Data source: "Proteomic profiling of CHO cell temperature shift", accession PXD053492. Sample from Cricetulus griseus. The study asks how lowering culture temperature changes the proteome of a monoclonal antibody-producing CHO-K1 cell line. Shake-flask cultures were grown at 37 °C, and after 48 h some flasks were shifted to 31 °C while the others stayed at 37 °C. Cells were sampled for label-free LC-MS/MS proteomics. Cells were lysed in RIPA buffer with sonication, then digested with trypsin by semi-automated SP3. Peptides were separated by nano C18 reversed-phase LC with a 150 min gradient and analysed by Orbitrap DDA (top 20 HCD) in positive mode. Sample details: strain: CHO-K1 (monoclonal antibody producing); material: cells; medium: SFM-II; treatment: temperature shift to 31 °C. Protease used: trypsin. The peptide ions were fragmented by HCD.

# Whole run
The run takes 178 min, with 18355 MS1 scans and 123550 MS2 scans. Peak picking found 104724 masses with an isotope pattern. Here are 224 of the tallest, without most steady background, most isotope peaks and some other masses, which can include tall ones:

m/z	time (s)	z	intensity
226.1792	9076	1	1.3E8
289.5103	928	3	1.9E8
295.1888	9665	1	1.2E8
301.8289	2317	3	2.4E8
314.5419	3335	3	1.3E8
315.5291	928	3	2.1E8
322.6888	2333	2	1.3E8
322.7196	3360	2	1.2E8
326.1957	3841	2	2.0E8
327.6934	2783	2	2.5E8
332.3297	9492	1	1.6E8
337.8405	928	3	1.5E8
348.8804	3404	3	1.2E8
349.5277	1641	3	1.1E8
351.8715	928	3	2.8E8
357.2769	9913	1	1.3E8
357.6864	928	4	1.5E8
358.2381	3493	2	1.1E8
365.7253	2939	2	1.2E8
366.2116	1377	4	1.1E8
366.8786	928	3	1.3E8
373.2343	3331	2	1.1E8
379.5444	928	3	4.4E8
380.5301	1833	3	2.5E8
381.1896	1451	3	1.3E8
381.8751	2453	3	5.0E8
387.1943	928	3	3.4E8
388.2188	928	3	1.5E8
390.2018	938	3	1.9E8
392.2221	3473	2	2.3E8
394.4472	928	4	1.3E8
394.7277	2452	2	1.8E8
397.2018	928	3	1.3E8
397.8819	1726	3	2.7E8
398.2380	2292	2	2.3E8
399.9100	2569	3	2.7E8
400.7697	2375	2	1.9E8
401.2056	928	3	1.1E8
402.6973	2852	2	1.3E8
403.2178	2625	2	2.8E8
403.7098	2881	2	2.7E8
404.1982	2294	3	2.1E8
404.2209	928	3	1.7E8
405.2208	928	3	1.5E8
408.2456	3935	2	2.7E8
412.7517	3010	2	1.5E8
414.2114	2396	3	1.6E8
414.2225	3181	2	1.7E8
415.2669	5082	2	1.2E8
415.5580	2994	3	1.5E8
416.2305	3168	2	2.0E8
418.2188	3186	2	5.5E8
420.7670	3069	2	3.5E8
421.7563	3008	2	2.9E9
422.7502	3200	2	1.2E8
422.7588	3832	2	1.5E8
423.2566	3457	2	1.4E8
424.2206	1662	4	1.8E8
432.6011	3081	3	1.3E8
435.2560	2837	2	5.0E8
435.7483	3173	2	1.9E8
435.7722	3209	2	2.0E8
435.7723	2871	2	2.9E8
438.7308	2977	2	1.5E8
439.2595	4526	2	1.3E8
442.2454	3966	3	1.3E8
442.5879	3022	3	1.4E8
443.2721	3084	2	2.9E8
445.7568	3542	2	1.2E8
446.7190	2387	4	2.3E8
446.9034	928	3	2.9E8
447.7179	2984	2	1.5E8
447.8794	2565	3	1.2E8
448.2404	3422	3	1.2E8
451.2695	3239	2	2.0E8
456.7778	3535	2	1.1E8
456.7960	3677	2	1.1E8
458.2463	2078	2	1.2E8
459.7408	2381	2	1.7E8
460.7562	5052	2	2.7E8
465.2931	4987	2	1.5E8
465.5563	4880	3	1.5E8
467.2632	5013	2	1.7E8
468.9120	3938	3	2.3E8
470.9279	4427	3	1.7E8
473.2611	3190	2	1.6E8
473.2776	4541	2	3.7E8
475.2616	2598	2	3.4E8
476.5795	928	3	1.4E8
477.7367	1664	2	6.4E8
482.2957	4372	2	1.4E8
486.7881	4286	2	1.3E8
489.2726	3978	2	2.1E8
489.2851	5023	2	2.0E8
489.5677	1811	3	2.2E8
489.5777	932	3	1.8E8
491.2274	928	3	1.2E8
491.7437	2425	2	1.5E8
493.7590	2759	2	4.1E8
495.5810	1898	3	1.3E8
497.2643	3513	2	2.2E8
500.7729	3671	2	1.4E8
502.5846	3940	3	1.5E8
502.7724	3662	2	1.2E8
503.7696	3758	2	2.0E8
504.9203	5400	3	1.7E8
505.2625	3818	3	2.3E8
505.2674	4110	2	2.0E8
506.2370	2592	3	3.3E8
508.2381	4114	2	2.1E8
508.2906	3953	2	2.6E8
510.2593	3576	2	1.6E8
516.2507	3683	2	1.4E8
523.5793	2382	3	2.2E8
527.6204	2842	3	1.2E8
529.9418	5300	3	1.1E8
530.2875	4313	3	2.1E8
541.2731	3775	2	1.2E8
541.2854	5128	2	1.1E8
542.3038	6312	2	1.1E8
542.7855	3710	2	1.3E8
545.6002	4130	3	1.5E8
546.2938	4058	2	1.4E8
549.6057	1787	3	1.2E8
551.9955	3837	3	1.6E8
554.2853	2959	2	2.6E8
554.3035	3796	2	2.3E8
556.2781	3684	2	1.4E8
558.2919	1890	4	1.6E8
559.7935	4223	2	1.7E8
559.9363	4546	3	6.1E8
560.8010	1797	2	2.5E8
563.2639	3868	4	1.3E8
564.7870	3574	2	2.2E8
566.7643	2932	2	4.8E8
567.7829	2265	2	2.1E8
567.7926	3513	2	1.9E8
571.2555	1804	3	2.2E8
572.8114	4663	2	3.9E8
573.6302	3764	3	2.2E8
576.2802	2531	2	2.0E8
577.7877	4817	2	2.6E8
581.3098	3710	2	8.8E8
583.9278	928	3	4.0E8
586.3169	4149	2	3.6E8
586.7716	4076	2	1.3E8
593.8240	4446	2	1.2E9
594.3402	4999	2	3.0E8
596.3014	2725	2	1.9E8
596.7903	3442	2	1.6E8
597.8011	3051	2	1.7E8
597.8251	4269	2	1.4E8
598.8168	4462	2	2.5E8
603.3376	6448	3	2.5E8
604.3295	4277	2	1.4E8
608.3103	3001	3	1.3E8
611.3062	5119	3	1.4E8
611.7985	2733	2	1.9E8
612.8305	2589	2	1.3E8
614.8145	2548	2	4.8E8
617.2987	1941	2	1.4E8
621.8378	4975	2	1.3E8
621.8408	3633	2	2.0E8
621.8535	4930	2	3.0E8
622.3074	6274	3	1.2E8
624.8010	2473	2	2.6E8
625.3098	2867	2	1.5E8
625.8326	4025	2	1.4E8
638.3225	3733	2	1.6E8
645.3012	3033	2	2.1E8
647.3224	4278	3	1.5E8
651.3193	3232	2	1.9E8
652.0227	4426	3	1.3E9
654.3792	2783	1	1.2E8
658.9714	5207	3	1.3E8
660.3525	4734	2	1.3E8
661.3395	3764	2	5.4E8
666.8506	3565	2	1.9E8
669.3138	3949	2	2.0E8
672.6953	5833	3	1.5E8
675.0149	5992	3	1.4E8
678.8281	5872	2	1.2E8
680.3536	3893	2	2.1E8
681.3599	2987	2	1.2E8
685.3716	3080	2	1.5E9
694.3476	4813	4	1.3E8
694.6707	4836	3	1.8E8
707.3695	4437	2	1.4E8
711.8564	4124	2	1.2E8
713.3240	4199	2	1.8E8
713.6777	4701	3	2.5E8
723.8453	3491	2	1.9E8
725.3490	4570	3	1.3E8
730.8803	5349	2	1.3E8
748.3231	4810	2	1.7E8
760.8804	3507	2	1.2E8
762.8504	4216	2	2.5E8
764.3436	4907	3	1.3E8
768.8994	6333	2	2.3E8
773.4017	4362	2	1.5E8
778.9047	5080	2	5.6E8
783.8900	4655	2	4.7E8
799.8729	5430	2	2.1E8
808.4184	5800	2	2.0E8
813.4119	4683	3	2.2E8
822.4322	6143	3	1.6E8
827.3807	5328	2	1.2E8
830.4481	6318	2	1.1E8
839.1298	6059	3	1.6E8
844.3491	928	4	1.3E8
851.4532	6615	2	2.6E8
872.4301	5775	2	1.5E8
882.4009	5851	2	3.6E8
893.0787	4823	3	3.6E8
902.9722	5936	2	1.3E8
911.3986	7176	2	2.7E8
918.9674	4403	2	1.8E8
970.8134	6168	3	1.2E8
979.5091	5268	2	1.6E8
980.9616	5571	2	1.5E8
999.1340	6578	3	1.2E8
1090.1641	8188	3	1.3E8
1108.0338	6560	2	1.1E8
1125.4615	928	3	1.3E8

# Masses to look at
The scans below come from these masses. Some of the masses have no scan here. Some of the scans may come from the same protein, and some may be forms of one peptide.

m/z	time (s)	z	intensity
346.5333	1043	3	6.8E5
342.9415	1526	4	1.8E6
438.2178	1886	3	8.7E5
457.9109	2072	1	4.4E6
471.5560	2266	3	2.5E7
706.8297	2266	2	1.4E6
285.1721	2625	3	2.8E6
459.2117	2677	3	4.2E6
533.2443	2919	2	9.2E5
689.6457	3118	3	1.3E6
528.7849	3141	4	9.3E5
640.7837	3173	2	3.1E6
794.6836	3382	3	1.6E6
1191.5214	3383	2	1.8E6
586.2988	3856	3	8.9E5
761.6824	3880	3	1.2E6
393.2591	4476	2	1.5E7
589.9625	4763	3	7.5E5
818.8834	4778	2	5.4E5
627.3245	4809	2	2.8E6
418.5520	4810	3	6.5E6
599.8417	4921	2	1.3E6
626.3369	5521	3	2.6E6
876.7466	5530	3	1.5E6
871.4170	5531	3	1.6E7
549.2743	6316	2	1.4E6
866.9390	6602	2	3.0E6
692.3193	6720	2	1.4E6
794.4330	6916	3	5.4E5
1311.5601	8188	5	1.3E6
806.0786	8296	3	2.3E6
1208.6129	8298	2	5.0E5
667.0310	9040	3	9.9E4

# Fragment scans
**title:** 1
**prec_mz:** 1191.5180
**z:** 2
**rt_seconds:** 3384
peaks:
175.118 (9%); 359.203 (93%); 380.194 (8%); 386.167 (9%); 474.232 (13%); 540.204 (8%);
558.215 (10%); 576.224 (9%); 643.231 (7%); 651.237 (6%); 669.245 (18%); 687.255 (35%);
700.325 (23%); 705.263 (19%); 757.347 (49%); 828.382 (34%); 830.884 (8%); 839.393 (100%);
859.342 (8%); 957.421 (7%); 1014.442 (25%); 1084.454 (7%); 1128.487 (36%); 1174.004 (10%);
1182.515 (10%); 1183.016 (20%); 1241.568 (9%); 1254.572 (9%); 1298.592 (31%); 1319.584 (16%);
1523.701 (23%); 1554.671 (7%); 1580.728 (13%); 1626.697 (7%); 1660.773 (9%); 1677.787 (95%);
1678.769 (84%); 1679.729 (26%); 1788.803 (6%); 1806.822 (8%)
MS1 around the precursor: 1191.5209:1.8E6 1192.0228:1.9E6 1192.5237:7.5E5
Candidates:
* SGTGTGDEPGPQGLNGEAGPEDPSR (near certain, 99%)
Labelled peaks:
- y1, 175.118
- y3, 359.203
- PGPQ internal, 380.194
- b5-H2O, 386.167
- y4, 474.232
- b7-H2O, 558.215
- b7, 576.224
- b8-H2O, 687.255
- y6, 700.325
- b8, 705.263
- y7, 757.347
- y8, 828.382
- y17-NH3^2+, 830.884
- y17^2+, 839.393
- b10, 859.342
- y9, 957.421
- y10, 1014.442
- b12, 1084.454
- y11, 1128.487
- precursor-H2O^2+, 1182.515
- precursor-NH3^2+, 1183.016
- y12, 1241.568
- b14, 1254.572
- y13, 1298.592
- y15, 1523.701
- b17, 1554.671
- y16, 1580.728
- y17-NH3, 1660.773
- y17, 1677.787
- y18-H2O, 1788.803
- y18, 1806.822

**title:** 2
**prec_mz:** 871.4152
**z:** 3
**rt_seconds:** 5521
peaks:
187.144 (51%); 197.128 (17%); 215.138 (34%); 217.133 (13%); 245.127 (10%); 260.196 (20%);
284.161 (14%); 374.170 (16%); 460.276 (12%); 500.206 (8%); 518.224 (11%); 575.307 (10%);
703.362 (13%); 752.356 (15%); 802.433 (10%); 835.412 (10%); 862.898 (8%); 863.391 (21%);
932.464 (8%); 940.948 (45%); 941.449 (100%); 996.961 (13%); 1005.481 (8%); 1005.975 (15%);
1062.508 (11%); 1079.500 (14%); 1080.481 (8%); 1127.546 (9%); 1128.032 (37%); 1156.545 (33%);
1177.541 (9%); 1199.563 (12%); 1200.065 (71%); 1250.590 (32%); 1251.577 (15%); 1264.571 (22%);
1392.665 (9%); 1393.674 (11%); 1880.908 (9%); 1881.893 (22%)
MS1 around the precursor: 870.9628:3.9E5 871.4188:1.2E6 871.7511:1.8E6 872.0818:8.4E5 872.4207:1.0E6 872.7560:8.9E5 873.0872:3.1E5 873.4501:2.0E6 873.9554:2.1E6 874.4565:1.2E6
Candidates:
* ITSGPFEPDLYKSDMEVQDAELK (near certain, 99%)
Labelled peaks:
- a2, 187.144
- b2-H2O, 197.128
- b2, 215.138
- PF-CO internal, 217.133
- PF internal, 245.127
- y2, 260.196
- b3-H2O, 284.161
- PFE internal, 374.170
- y4, 460.276
- y5, 575.307
- y6, 703.362
- y7, 802.433
- y16^2+, 940.948
- y16^2+ isotope, 941.449
- y17-NH3^2+, 996.961
- y17^2+, 1005.481
- y17^2+ isotope, 1005.975
- y9, 1062.508
- y19^2+, 1127.546
- y10, 1177.541
- y21^2+, 1199.563
- y11, 1264.571
- y12, 1392.665
- y12 isotope, 1393.674
- y16, 1880.908

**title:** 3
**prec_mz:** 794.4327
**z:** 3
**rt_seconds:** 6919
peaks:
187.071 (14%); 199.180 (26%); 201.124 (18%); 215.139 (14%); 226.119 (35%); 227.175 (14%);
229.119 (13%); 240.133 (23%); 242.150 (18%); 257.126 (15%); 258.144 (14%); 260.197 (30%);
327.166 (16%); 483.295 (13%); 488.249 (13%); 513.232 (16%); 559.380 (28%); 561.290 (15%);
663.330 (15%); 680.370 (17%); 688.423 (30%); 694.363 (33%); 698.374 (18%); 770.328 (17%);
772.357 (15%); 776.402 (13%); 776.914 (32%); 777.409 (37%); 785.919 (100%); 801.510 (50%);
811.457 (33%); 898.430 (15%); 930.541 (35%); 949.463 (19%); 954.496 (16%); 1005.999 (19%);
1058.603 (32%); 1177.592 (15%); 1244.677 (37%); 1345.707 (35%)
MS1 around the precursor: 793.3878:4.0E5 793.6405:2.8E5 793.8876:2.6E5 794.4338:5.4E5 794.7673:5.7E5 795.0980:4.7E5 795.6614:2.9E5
Candidates:
* LLQQQSLPQTGEQELESLVLK (near certain, 99%)
Labelled peaks:
- GE internal, 187.071
- a2, 199.180
- SL internal, 201.124
- PQ internal, 226.119
- b2, 227.175
- LQ internal, 242.150
- QQ internal, 257.126
- y2, 260.197
- PQT internal, 327.166
- b4, 483.295
- PQTGE internal, 513.232
- y5, 559.380
- b6-H2O, 680.370
- y6, 688.423
- b6, 698.374
- y14-H2O^2+, 776.914
- y14-NH3^2+, 777.409
- y14^2+, 785.919
- y7, 801.510
- b7, 811.457
- y8, 930.541
- y9, 1058.603
- y11, 1244.677
- y12, 1345.707

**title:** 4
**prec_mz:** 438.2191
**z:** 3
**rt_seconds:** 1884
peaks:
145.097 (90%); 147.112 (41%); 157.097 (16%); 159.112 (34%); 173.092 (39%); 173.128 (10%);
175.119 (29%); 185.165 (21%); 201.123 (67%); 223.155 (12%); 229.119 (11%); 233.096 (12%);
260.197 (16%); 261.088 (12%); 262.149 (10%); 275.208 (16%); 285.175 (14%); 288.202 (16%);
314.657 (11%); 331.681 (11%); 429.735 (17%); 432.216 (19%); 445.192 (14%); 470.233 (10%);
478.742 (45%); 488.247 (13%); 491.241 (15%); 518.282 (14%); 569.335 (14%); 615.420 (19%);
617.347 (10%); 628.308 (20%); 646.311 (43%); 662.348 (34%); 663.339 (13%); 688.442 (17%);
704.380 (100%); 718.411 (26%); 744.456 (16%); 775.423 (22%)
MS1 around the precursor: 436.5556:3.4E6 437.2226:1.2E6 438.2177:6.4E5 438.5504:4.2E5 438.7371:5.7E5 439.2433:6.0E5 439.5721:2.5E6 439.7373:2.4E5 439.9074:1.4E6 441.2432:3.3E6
Candidates:
* QDLGGTLHSGAEK (very likely, 90%)
Labelled peaks:
- y1, 147.112
- y6^2+, 314.657
- precursor-H2O^3+, 432.216
- y10-NH3^2+, 470.233
- y10^2+, 478.742
- y5, 491.241
- y6, 628.308

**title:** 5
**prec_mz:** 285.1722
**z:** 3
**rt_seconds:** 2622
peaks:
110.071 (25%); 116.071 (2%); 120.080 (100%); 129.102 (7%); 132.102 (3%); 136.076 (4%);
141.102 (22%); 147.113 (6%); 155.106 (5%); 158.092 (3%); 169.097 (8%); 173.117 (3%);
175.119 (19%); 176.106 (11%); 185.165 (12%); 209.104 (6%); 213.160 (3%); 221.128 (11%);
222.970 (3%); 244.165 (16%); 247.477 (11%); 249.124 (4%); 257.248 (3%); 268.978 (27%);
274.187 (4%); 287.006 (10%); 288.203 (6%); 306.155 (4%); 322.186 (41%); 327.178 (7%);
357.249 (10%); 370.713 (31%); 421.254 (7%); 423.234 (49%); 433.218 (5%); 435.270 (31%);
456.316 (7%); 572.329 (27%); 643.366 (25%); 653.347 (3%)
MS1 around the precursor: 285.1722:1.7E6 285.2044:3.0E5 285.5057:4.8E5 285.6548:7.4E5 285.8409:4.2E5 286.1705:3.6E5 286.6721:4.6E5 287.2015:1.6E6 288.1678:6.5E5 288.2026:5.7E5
Candidates:
* LPAHFLR (near certain, 99%)
Labelled peaks:
- imm(H), 110.071
- imm(F), 120.080
- PA-CO internal, 141.102
- y1-NH3, 158.092
- PA internal, 169.097
- y1, 175.119
- AH internal, 209.104
- y6^3+, 247.477
- y2, 288.203
- PAH internal, 306.155
- y5^2+, 322.186
- y6^2+, 370.713
- y3, 435.270
- y4, 572.329
- y5, 643.366

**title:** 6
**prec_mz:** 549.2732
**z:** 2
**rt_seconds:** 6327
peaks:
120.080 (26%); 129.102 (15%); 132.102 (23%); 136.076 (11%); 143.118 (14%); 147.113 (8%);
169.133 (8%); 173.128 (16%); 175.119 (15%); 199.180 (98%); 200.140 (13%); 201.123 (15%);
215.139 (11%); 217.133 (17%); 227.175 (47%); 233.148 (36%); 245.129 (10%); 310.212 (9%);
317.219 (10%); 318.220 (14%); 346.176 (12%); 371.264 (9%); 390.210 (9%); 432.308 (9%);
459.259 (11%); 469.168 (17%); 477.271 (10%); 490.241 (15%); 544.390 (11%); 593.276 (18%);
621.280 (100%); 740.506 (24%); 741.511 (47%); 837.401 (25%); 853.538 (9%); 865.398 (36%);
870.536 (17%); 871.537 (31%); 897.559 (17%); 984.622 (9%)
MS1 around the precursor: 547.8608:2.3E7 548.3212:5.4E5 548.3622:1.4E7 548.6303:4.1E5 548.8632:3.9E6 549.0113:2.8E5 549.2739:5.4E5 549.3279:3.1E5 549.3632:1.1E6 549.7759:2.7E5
Candidates:
* RFDAMPFTL (near certain, 98%)
Labelled peaks:
- imm(F), 120.080
- y1, 132.102
- y2-H2O, 215.139
- y2, 233.148
- PFT internal, 346.176
- y4-H2O, 459.259
- y4, 477.271
- b4, 490.241
- b5, 621.280
- a7, 837.401
- b7, 865.398

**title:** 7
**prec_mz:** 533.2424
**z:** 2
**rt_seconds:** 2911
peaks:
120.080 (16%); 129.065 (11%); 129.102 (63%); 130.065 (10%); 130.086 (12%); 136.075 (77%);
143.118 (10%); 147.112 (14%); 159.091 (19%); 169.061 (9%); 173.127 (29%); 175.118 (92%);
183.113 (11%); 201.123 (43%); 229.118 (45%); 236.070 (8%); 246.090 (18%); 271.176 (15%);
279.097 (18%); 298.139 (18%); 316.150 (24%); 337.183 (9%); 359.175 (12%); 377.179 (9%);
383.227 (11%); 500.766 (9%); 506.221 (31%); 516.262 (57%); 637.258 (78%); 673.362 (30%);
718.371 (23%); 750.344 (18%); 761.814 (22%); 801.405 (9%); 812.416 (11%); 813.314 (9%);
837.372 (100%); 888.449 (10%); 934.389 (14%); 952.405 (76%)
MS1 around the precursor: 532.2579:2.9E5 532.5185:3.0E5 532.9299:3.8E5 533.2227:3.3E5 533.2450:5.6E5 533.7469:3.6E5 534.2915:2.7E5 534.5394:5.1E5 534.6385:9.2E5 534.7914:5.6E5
Candidates:
* IDSLMESDR (very likely, 90%)
Labelled peaks:
- y1, 175.118
- a2, 201.123
- b2, 229.118
- b3-H2O, 298.139
- b3, 316.150
- y3, 377.179
- y4, 506.221
- y5, 637.258
- y6, 750.344
- y7, 837.372
- y8-H2O, 934.389
- y8, 952.405

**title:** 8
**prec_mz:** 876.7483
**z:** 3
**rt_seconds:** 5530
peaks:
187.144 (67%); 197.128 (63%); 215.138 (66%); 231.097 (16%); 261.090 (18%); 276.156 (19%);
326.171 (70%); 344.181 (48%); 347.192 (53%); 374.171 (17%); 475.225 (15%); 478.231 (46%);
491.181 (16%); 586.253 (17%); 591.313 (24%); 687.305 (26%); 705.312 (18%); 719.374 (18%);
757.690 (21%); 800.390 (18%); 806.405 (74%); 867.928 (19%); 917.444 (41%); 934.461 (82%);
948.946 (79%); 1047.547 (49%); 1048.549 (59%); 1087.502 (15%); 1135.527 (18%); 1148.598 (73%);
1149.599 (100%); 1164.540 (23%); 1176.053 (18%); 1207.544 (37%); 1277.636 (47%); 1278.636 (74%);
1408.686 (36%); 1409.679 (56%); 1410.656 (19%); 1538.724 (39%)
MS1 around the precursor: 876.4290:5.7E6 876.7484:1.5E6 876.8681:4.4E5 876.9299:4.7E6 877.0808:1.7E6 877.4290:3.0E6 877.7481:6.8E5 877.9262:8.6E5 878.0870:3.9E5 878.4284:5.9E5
Compared with scan 2, the neutral mass is about 16.00 Da heavier. Recurring here: scan 2's b2. Moved by the same mass, divided by the ion's charge: scan 2's y16^2+ to 948.946, y19^2+ to 1135.527, y21^2+ to 1207.544.
Candidates:
* ITSGPFEPDLYKSDM(ox)EVQDAELK (toss-up, 60%)
Labelled peaks:
- a2, 187.144
- b2-H2O, 197.128
- b2, 215.138
- PDL internal, 326.171
- PFE internal, 374.171
- DM(ox)EV internal, 491.181
- PFEPD internal, 586.253
- y16^2+, 948.946
- y19^2+, 1135.527
- y21^2+, 1207.544

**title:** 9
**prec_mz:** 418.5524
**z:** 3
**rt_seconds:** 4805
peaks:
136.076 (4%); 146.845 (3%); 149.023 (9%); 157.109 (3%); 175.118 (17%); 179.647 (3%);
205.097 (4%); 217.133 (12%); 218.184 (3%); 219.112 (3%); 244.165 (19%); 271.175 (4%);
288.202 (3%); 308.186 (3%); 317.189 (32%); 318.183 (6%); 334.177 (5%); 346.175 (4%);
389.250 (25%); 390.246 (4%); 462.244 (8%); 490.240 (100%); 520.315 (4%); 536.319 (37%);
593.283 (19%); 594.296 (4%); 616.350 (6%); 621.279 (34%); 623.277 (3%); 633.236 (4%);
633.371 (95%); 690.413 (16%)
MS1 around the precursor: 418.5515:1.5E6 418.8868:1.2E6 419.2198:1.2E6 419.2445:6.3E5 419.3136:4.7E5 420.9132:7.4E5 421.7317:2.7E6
Relative to scan 6, this peptide measures about 156.10 Da heavier. The peaks in common include scan 6's b4 and b5. Shifted by that mass: scan 6's y1 to 288.202 (y2 here), y2 to 389.250 (y3 here), y4 to 633.371 (y5 here).
Candidates:
* RFDAMPFTLR (near certain, 99%)
Labelled peaks:
- y1-H2O, 157.109
- y1, 175.118
- y2-NH3, 271.175
- y2, 288.202
- y5-H2O^2+, 308.186
- y5^2+, 317.189
- PFT internal, 346.175
- y3, 389.250
- a4, 462.244
- b4, 490.240
- y4, 536.319
- a5, 593.283
- y5-NH3, 616.350
- b5, 621.279
- y5, 633.371

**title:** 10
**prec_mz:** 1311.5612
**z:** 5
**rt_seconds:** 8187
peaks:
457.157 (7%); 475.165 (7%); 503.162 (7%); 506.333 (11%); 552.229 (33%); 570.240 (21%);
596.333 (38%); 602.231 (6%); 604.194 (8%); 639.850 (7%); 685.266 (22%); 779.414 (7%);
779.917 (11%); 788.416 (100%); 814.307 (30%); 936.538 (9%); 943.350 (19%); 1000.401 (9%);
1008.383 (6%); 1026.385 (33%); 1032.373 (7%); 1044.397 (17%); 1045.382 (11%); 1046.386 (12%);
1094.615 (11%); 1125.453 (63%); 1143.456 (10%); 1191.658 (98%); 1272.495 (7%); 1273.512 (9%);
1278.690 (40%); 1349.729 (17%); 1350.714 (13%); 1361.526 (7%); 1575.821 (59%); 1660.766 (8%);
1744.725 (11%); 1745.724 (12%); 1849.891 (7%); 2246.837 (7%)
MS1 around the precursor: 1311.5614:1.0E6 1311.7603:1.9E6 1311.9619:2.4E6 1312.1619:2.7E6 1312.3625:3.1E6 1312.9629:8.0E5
Candidates: no reliable match

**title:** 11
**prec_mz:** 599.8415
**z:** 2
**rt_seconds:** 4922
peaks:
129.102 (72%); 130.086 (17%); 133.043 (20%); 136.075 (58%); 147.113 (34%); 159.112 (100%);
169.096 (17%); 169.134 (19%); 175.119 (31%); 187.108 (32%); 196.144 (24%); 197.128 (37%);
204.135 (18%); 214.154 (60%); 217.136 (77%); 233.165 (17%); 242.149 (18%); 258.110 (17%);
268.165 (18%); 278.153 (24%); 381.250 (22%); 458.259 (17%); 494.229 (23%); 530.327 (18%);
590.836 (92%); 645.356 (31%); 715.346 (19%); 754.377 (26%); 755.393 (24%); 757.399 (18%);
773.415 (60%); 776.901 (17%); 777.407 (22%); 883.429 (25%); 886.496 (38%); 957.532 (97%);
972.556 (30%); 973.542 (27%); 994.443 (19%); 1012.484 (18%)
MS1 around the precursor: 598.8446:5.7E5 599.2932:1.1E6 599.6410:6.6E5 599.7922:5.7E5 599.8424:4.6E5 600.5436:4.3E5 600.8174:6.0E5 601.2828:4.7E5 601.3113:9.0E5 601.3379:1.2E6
Candidates:
* QIALQDELLR (near certain, 99%)
Labelled peaks:
- y1, 175.119
- a2, 214.154
- b2, 242.149
- y4, 530.327
- precursor-H2O^2+, 590.836
- y5, 645.356
- y6, 773.415
- y7, 886.496
- y8, 957.532

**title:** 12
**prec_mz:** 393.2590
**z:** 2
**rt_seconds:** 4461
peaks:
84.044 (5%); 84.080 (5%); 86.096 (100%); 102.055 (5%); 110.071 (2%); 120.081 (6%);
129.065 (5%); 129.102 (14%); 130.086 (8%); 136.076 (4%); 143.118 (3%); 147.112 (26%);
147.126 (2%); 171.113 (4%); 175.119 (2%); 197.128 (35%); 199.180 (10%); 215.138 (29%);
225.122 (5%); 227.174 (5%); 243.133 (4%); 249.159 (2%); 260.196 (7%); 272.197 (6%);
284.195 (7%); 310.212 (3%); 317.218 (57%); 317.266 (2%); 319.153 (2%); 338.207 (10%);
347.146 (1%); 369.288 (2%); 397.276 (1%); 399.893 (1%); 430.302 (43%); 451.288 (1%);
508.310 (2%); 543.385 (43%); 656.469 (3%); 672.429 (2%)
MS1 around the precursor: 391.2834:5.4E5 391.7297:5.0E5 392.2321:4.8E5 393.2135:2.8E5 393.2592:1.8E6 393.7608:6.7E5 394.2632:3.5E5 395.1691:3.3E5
Candidates:
* EILLGLK (near certain, 99%)
Labelled peaks:
- imm(E-H2O), 84.044
- imm(K-NH3), 84.080
- imm(L/I), 86.096
- a1, 102.055
- y1-H2O, 129.102
- y1-NH3, 130.086
- LG-CO internal, 143.118
- y1, 147.112
- LG internal, 171.113
- IL-CO internal, 199.180
- a2, 215.138
- b2-H2O, 225.122
- IL internal, 227.174
- b2, 243.133
- y2, 260.196
- y5^2+, 272.197
- LLG internal, 284.195
- y3, 317.218
- b3-H2O, 338.207
- y4, 430.302
- b4-H2O, 451.288
- b5-H2O, 508.310
- y5, 543.385
- y6, 656.469

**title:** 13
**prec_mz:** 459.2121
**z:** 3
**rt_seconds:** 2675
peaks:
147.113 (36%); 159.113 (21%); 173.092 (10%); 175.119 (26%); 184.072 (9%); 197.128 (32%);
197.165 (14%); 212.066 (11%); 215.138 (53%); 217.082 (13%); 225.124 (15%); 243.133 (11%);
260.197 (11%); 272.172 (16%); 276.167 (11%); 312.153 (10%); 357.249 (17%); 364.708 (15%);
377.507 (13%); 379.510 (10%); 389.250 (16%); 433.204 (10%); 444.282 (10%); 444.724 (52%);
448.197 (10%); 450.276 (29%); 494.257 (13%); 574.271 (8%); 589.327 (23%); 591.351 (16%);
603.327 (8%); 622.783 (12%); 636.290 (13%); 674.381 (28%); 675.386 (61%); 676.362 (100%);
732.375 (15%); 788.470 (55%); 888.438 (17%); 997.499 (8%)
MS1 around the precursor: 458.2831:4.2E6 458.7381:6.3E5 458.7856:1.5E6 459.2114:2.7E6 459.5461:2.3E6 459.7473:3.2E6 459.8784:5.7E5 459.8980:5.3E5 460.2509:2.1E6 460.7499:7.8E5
Candidates:
* NNC(cam)VC(cam)HFSPLK (near certain, 99%)
Labelled peaks:
- y1, 147.113
- b2-NH3, 212.066
- y2, 260.197
- y3, 357.249
- y6^2+, 364.708
- y4, 444.282
- y7^2+, 444.724
- y8^2+, 494.257
- y9^2+, 574.271
- y5, 591.351
- y10-NH3^2+, 622.783
- y7, 888.438

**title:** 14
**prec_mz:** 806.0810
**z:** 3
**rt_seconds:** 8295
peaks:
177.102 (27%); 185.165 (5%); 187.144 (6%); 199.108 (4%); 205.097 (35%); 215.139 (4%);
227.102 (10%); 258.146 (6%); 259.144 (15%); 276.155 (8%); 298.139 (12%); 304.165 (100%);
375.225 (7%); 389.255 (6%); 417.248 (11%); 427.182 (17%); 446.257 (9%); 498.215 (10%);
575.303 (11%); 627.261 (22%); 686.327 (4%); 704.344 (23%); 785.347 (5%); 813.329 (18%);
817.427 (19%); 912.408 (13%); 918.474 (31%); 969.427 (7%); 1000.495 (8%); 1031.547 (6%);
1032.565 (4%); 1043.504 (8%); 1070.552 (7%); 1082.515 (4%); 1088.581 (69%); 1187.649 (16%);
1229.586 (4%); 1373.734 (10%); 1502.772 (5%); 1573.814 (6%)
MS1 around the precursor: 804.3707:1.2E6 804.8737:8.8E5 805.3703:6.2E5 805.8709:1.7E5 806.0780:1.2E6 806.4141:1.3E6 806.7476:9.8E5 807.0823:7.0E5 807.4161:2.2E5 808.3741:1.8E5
Candidates:
* GFVIPEAEAEWVGLTLEEAVEK (near certain, 99%)
Labelled peaks:
- a2, 177.102
- LT-CO internal, 187.144
- PE-CO internal, 199.108
- b2, 205.097
- LT internal, 215.139
- PE internal, 227.102
- y2-H2O, 258.146
- y2, 276.155
- PEA internal, 298.139
- b3, 304.165
- y3, 375.225
- a4, 389.255
- b4, 417.248
- PEAE internal, 427.182
- y4, 446.257
- PEAEA internal, 498.215
- y5, 575.303
- PEAEAE internal, 627.261
- y6-H2O, 686.327
- y6, 704.344
- y7, 817.427
- y8, 918.474
- y18^2+, 1000.495
- b10, 1043.504
- y10, 1088.581
- y11, 1187.649
- b11, 1229.586
- y12, 1373.734
- y13, 1502.772
- y14, 1573.814

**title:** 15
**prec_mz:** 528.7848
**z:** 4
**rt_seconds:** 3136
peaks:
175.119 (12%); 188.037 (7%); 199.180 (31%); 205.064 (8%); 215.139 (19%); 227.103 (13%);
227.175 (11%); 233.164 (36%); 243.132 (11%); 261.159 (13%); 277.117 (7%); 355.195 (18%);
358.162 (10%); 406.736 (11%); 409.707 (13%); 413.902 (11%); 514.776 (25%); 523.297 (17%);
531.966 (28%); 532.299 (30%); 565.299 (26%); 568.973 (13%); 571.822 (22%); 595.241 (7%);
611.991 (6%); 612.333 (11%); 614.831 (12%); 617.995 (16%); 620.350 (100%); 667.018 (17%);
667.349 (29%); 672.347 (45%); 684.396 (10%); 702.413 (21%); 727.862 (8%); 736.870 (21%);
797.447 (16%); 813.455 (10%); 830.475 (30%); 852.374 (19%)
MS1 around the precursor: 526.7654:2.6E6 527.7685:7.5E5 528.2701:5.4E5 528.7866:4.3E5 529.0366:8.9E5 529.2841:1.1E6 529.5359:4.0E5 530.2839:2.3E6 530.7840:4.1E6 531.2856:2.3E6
Candidates:
* LFEEPEKPPPTGRPPAPPR (very likely, 90%)
Labelled peaks:
- y1, 175.119
- EP internal, 227.103
- a2, 233.164
- b2, 261.159
- FE internal, 277.117
- PEK internal, 355.195
- y12^3+, 413.902
- y10^2+, 523.297
- y15^3+, 531.966
- y15^3+ isotope, 532.299
- y11^2+, 571.822
- y17^3+, 617.995
- y12^2+, 620.350
- y18^3+, 667.018
- y18^3+ isotope, 667.349
- y13^2+, 684.396
- y15^2+, 797.447

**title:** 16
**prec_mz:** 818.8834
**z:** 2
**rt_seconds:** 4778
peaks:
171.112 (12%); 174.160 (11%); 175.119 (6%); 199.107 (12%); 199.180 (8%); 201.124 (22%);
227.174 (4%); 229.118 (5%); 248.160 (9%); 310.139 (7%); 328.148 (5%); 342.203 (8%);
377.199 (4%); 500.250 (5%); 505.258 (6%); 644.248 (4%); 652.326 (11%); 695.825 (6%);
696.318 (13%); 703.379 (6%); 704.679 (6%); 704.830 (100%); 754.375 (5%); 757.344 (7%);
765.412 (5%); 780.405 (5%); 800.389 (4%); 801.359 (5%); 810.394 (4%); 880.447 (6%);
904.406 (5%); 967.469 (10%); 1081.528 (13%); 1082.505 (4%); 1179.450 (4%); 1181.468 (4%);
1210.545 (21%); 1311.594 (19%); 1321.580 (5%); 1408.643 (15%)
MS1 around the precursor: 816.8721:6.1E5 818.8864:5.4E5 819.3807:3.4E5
Candidates:
* DIPTENSDIFQETK (near certain, 99%)
Labelled peaks:
- PT-CO internal, 171.112
- PT internal, 199.107
- a2, 201.124
- b2, 229.118
- y2, 248.160
- PTE-H2O internal, 310.139
- PTE internal, 328.148
- y3, 377.199
- y4, 505.258
- PTENSD internal, 644.248
- y5, 652.326
- y12-H2O^2+, 695.825
- y12-NH3^2+, 696.318
- y12^2+, 704.830
- b7, 757.344
- y6, 765.412
- y7, 880.447
- y8, 967.469
- y9, 1081.528
- y10, 1210.545
- y11, 1311.594
- y12, 1408.643

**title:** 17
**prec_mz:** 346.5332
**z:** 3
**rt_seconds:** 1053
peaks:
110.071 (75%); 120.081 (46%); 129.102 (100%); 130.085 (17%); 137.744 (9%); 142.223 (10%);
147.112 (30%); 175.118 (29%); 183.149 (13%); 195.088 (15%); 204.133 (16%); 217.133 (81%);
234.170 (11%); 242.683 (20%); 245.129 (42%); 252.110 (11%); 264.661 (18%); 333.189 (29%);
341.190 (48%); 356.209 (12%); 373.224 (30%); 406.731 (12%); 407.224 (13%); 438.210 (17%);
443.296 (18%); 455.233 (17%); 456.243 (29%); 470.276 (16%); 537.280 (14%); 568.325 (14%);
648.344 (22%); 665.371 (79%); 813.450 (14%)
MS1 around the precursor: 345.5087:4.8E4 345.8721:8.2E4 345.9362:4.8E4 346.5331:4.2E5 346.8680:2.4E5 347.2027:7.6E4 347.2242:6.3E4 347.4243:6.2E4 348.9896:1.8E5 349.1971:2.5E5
Candidates:
* KPFPINHGK (near certain, 99%)
Labelled peaks:
- imm(H), 110.071
- imm(F), 120.081
- y1-H2O, 129.102
- y1-NH3, 130.085
- y1, 147.112
- HG internal, 195.088
- y2, 204.133
- PF-CO internal, 217.133
- PF internal, 245.129
- NH internal, 252.110
- y6^2+, 333.189
- y3, 341.190
- b3, 373.224
- y7^2+, 406.731
- y4-NH3, 438.210
- y4, 455.233
- b4, 470.276
- y5, 568.325
- y6-NH3, 648.344
- y6, 665.371

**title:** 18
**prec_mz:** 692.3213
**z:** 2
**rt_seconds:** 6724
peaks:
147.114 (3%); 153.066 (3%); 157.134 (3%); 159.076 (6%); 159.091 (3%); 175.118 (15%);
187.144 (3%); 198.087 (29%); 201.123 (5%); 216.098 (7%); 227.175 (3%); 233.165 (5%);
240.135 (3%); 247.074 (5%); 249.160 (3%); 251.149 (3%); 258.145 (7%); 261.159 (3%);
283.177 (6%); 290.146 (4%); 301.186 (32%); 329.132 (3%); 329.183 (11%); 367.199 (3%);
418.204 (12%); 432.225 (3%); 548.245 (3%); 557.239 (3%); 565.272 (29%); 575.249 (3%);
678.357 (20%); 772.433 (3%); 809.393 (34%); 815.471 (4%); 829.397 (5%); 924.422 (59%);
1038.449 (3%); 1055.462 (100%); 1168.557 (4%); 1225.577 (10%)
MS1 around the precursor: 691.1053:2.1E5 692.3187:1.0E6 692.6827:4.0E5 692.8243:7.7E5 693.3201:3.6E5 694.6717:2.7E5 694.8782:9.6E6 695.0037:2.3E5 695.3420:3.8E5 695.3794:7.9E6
Candidates:
* ASGIMDMLFQDR (near certain, 99%)
Labelled peaks:
- b2, 159.076
- y1, 175.118
- b3-H2O, 198.087
- b3, 216.098
- LF-CO internal, 233.165
- SGI-H2O internal, 240.135
- MD internal, 247.074
- SGI internal, 258.145
- LF internal, 261.159
- y2, 290.146
- a4, 301.186
- b4, 329.183
- y3, 418.204
- y4-NH3, 548.245
- b6-H2O, 557.239
- y4, 565.272
- b6, 575.249
- y5, 678.357
- y6, 809.393
- y7, 924.422
- y8-NH3, 1038.449
- y8, 1055.462
- y9, 1168.557
- y10, 1225.577

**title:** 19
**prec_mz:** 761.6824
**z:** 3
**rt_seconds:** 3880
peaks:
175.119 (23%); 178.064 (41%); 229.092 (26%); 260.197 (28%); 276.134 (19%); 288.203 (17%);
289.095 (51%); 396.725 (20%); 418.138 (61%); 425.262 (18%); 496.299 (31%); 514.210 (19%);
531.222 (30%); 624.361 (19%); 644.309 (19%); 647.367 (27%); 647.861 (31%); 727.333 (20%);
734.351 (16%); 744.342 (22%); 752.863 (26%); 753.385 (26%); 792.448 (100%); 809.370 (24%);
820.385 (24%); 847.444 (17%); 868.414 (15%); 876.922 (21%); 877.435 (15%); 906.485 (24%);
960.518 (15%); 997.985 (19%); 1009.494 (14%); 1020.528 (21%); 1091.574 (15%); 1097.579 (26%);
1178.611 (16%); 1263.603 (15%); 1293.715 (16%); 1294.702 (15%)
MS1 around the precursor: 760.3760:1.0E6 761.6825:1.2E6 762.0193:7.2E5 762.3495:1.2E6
Candidates:
* C(cam)QEILSVDC(cam)SANNPAQAHLR (very likely, 90%)
Labelled peaks:
- y1, 175.119
- NN internal, 229.092
- y2, 288.203
- b2, 289.095
- y7^2+, 396.725
- b3, 418.138
- y3, 425.262
- y4, 496.299
- b4, 531.222
- y5, 624.361
- b5, 644.309
- y13^2+, 727.333
- y7, 792.448
- y15^2+, 820.385
- y16-NH3^2+, 868.414
- y16^2+, 876.922
- y8, 906.485
- y18^2+, 997.985
- y9, 1020.528
- y10, 1091.574
- y11, 1178.611

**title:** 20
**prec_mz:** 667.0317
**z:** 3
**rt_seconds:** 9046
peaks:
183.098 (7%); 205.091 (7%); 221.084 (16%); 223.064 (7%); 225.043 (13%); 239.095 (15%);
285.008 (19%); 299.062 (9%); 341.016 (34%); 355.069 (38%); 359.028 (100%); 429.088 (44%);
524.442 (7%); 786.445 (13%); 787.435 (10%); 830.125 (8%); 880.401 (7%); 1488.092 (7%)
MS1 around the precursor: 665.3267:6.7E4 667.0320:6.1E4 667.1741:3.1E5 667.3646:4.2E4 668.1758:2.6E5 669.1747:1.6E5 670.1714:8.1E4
Candidates: no peptide assigned

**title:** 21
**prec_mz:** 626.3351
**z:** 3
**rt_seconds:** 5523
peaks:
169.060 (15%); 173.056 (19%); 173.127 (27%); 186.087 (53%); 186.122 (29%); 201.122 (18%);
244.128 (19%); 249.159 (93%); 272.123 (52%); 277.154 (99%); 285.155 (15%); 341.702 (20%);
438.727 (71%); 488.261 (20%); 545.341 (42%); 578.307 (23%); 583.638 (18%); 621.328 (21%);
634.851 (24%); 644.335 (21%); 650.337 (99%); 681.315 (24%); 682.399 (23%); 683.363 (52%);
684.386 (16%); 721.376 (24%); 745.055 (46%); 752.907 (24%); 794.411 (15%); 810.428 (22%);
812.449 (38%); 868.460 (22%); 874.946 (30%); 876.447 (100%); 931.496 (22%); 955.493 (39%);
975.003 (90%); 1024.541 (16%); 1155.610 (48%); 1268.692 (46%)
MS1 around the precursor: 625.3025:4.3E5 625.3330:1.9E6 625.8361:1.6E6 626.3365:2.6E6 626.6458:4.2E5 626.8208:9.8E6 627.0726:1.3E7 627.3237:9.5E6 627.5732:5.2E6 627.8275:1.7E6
Candidates: not identified
Some peaks fit a peptide that may have been co-isolated: DGVANVSIEDHVISLSGEHSIIGR, charge 4, m/z 626.82; its peaks: b2 173.056, b3 272.123, y5 545.341, y6 682.399, y8 868.460, y9 955.493, y11 1155.610, y12 1268.692

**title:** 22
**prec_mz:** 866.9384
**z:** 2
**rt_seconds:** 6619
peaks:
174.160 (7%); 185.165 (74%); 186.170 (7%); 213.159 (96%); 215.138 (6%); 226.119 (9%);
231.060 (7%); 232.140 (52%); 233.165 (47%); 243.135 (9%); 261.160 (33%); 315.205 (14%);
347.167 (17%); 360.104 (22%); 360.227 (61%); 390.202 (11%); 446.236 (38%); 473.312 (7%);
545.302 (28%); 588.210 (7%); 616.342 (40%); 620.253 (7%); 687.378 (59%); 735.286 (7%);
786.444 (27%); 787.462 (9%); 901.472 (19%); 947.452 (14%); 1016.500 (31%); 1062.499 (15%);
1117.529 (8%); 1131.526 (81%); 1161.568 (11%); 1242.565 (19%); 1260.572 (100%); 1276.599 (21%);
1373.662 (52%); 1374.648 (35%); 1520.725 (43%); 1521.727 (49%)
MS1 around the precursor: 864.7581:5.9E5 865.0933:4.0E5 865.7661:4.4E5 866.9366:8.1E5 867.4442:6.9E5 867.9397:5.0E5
Candidates:
* VIFLEDDDVAAVVDGR (near certain, 99%)
Labelled peaks:
- a2, 185.165
- a2 isotope, 186.170
- b2, 213.159
- LE-CO internal, 215.138
- DD internal, 231.060
- y2, 232.140
- IF-CO internal, 233.165
- LE internal, 243.135
- IF internal, 261.160
- y3, 347.167
- EDD internal, 360.104
- b3, 360.227
- FLE internal, 390.202
- y4, 446.236
- b4, 473.312
- y5, 545.302
- y6, 616.342
- y7, 687.378
- y8, 786.444
- y9, 901.472
- y10, 1016.500
- b10, 1117.529
- y11, 1131.526
- y12-H2O, 1242.565
- y12, 1260.572
- y13, 1373.662
- y14, 1520.725
- y14 isotope, 1521.727

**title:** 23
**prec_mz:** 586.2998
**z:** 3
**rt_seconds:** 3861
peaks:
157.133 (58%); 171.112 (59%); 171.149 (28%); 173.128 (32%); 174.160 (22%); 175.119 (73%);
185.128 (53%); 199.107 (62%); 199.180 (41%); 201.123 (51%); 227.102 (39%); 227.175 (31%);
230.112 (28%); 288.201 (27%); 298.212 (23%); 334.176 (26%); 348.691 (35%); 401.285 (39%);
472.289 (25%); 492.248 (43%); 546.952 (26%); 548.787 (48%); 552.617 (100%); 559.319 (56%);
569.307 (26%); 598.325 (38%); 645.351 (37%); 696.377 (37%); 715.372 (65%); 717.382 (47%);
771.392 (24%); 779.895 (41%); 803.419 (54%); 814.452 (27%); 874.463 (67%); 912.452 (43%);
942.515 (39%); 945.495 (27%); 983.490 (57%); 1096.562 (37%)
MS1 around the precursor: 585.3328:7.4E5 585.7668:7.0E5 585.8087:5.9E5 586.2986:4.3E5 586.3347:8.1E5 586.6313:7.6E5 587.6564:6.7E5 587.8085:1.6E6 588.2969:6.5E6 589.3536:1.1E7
Candidates:
* TPESFVLASEHSTPVR (near certain, 99%)
Labelled peaks:
- LA-CO internal, 157.133
- a2, 171.112
- y1, 175.119
- LA internal, 185.128
- b2, 199.107
- PE internal, 227.102
- SFV internal, 334.176
- y6^2+, 348.691
- y4, 472.289
- y9^2+, 492.248
- y10^2+, 548.787
- y15^3+, 552.617
- y5, 559.319
- y11^2+, 598.325
- y6, 696.377
- y13^2+, 715.372
- y14^2+, 779.895
- y8, 912.452
- y9, 983.490
- y10, 1096.562

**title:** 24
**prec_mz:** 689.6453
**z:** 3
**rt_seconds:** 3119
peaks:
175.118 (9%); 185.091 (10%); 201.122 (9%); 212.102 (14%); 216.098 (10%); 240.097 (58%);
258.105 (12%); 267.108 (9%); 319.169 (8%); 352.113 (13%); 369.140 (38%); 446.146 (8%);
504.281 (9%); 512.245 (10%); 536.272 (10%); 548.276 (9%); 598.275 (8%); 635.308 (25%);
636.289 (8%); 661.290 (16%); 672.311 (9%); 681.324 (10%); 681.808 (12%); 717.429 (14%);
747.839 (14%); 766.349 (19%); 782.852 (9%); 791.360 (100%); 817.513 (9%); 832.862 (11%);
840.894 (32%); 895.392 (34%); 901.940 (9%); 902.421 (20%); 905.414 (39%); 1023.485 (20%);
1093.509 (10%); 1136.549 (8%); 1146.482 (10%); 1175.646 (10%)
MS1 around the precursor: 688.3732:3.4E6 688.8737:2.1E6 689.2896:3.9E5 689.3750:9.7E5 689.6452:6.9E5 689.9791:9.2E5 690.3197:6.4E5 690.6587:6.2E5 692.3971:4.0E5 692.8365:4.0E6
Candidates:
* EQEVSDNELKEMSTQGSR (near certain, 99%)
Labelled peaks:
- y1, 175.118
- b2-H2O, 240.097
- b2, 258.105
- y3, 319.169
- b3-H2O, 369.140
- SDNE internal, 446.146
- y9^2+, 512.245
- y5, 548.276
- y6, 635.308
- y12-H2O^2+, 681.324
- y13^2+, 747.839
- y7, 766.349
- y14-NH3^2+, 782.852
- y14^2+, 791.360
- y15^2+, 840.894
- y8, 895.392
- y16^2+, 905.414
- y9, 1023.485

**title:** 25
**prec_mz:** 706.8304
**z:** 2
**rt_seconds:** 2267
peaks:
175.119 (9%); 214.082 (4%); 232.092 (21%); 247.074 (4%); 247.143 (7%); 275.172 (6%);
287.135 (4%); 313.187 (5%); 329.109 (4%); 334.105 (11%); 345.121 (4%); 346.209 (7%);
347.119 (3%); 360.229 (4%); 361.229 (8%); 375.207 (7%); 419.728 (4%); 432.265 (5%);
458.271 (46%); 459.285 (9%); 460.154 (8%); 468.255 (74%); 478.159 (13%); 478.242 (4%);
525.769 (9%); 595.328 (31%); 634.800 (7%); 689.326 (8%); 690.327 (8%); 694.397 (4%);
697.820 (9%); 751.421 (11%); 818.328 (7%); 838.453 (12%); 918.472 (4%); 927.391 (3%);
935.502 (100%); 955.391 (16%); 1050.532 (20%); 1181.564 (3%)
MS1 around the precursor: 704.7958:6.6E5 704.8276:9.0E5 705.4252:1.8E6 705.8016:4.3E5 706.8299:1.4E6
Candidates:
* SGSMDPSGVHPSVR (near certain, 99%)
Labelled peaks:
- y1, 175.119
- b3-H2O, 214.082
- b3, 232.092
- MD internal, 247.074
- SMD internal, 334.105
- b4-H2O, 345.121
- y8^2+, 419.728
- y4, 458.271
- b5-H2O, 460.154
- y9^2+, 468.255
- b5, 478.159
- PSGVH internal, 478.242
- y10^2+, 525.769
- y5, 595.328
- y12^2+, 634.800
- y6, 694.397
- precursor-H2O^2+, 697.820
- y7, 751.421
- b9, 818.328
- y8, 838.453
- y9-NH3, 918.472
- a10, 927.391
- y9, 935.502
- b10, 955.391
- y10, 1050.532
- y11, 1181.564

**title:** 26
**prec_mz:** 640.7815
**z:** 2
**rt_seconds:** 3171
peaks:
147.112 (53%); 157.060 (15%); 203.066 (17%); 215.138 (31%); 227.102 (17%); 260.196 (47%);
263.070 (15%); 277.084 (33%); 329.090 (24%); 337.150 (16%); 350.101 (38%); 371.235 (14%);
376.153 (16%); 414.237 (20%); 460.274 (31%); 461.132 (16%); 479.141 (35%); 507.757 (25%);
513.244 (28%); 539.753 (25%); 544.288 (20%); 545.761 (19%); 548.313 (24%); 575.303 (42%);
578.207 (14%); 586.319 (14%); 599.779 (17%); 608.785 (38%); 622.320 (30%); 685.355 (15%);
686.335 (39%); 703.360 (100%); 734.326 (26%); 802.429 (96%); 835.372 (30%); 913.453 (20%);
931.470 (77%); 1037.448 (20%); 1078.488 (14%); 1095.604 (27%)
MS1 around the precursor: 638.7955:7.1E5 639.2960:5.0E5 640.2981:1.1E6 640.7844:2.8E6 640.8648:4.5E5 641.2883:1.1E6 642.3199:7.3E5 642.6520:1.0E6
Against scan 2, this peptide measures about 1331.68 Da lighter. Recurring here: scan 2's y2, y4, y5, y6 and y7.
Candidates:
* SDM(ox)EVQDAELK (very likely, 90%)
Labelled peaks:
- y1, 147.112
- b2, 203.066
- y2, 260.196
- DM(ox) internal, 263.070
- M(ox)E internal, 277.084
- b3, 350.101
- M(ox)EV internal, 376.153
- y4, 460.274
- b4-H2O, 461.132
- b4, 479.141
- y9-CH4SO^2+, 507.757
- y9^2+, 539.753
- y5, 575.303
- b5, 578.207
- precursor-CH4SO^2+, 608.785
- y6-H2O, 685.355
- y6-NH3, 686.335
- y6, 703.360
- y7, 802.429
- y8-H2O, 913.453
- y8, 931.470

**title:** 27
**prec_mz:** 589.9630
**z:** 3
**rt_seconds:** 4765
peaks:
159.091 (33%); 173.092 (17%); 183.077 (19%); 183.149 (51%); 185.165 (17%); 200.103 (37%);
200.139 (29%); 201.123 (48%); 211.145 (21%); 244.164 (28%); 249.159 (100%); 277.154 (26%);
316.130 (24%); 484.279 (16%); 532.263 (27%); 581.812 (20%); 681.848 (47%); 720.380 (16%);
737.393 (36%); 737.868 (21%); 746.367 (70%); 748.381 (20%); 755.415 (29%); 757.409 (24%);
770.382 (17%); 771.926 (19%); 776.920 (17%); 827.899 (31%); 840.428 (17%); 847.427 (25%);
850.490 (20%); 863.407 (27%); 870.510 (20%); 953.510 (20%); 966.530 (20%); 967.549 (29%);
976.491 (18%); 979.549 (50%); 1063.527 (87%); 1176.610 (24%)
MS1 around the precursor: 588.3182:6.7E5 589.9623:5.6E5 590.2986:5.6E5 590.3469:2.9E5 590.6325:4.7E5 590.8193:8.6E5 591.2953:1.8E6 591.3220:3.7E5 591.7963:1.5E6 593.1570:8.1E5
Candidates:
* LYEWISIDKDETGAK (near certain, 99%)
Labelled peaks:
- imm(W), 159.091
- y2-H2O, 200.139
- y2-NH3, 201.123
- a2, 249.159
- b2, 277.154
- EW internal, 316.130
- y10^2+, 532.263
- y12^2+, 681.848
- y13^2+, 746.367
- y7, 748.381
- y14^2+, 827.899
- y8, 863.407
- y9, 976.491
- y10, 1063.527
- y11, 1176.610

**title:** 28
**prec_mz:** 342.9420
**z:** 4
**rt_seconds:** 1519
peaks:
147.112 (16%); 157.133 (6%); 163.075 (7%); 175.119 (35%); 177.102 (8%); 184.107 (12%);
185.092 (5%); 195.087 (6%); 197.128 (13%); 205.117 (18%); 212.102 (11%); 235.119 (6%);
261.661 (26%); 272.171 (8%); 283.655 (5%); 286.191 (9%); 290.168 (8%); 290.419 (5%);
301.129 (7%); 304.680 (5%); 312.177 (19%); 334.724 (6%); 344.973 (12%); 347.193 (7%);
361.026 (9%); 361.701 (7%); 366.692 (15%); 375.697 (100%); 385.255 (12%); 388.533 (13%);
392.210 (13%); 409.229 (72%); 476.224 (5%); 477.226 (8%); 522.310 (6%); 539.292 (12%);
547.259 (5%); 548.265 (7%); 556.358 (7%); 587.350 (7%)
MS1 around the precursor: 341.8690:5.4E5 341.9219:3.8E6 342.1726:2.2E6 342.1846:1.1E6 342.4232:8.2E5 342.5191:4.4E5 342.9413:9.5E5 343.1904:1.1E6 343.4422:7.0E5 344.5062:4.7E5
Candidates:
* QT(-h2o)PTRPSPLPHR (toss-up, 45%)
* QTPT(-h2o)RPSPLPHR (long shot, 30%)
* QTPTRPS(-h2o)PLPHR (long shot, 10%)
Labelled peaks (top candidate):
- y1, 175.119
- a2, 184.107
- PS internal, 185.092
- y3^2+, 205.117
- b2, 212.102
- PH internal, 235.119
- y4^2+, 261.661
- b5^2+, 283.655
- y10^4+, 290.168
- y10^4+ isotope, 290.419
- y2, 312.177
- b7-H2O^2+, 366.692
- b7^2+, 375.697
- y3, 409.229
- y4, 522.310
- PTRPS internal, 539.292

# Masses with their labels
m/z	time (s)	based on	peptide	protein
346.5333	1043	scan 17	KPFPINHGK	Ubiquitin carboxyl-terminal hydrolase (A0A8C2QH26)
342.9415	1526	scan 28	QT(-h2o)PTRPSPLPHR (site uncertain)	Khdrbs1
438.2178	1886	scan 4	QDLGGTLHSGAEK	Ptpn12
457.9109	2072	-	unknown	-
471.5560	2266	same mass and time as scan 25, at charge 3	SGSMDPSGVHPSVR	Khdrbs1
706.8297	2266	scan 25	SGSMDPSGVHPSVR	Khdrbs1
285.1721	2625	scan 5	LPAHFLR	Mrpl28
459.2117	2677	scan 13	NNC(cam)VC(cam)HFSPLK	Pa2g4
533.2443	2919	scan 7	IDSLMESDR	Clu
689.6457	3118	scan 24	EQEVSDNELKEMSTQGSR	Clu
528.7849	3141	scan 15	LFEEPEKPPPTGRPPAPPR	Inppl1
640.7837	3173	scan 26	SDM(ox)EVQDAELK	Pa2g4
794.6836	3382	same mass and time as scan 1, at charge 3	SGTGTGDEPGPQGLNGEAGPEDPSR	Ppm1g
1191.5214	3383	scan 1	SGTGTGDEPGPQGLNGEAGPEDPSR	Ppm1g
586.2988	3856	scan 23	TPESFVLASEHSTPVR	Ptpn12
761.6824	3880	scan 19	C(cam)QEILSVDC(cam)SANNPAQAHLR	Clu
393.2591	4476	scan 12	EILLGLK	glutamine--fructose-6-phosphate transaminase (isomerizing) (A0A9J7K3R0)
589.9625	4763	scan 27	LYEWISIDKDETGAK	Inppl1
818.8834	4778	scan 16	DIPTENSDIFQETK	Trip11
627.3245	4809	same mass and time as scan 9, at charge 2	RFDAMPFTLR	Pa2g4
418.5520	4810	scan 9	RFDAMPFTLR	Pa2g4
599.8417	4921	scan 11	QIALQDELLR	Trip11
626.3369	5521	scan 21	unknown	-
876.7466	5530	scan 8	ITSGPFEPDLYKSDM(ox)EVQDAELK (uncertain)	Pa2g4, if the peptide is right
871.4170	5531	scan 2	ITSGPFEPDLYKSDMEVQDAELK	Pa2g4
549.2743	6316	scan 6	RFDAMPFTL	Pa2g4
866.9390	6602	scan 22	VIFLEDDDVAAVVDGR	glutamine--fructose-6-phosphate transaminase (isomerizing) (A0A9J7K3R0)
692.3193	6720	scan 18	ASGIMDMLFQDR	Clu
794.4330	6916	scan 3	LLQQQSLPQTGEQELESLVLK	Inppl1
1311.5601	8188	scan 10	unknown	-
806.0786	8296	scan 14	GFVIPEAEAEWVGLTLEEAVEK	Mrpl28
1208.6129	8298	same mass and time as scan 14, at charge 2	GFVIPEAEAEWVGLTLEEAVEK	Mrpl28
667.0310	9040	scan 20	unknown	-

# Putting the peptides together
- Scans 2, 6, 9, 13 and 26: 5 peptides of Proliferation-associated protein 2G4 (Pa2g4, G3HRK0). These scans cover residues 83-93, 272-281 and 333-355 of its 394 residues. Scan 8 may belong here too.
- Scans 3, 15 and 27: 3 peptides of Phosphatidylinositol 3,4,5-trisphosphate 5-phosphatase 2 (Inppl1, A0A061IIA1). These scans cover residues 243-263, 882-896 and 928-946 of its 1253 residues.
- Scans 4 and 23: 2 peptides of Tyrosine-protein phosphatase non-receptor type 12 (Ptpn12, A0A9J7F2A0). These scans cover residues 651-663 and 679-694 of its 776 residues.
- Scans 5 and 14: 2 peptides of Large ribosomal subunit protein bL28m (Mrpl28, G3HBS6). These scans cover residues 24-30 and 193-214 of its 257 residues.
- Scans 7, 18, 19 and 24: 4 peptides of Clusterin (Clu, G3HNJ3). These scans cover residues 22-39, 158-166, 182-193 and 303-322 of its 447 residues.
- Scans 11 and 16: 2 peptides of Thyroid hormone receptor interactor 11 (Trip11, A0A8C2LRS5). These scans cover residues 114-123 and 983-996 of its 1977 residues.
- Scans 12 and 22: 2 peptides of glutamine--fructose-6-phosphate transaminase (isomerizing) (LOC113839031, A0A9J7K3R0). These scans cover residues 239-254 and 471-477 of its 647 residues.
- Scans 25 and 28: 2 peptides of KH domain-containing, RNA-binding, signal transduction-associated protein 1 (Khdrbs1, G3H953). These scans cover residues 18-43 of its 443 residues.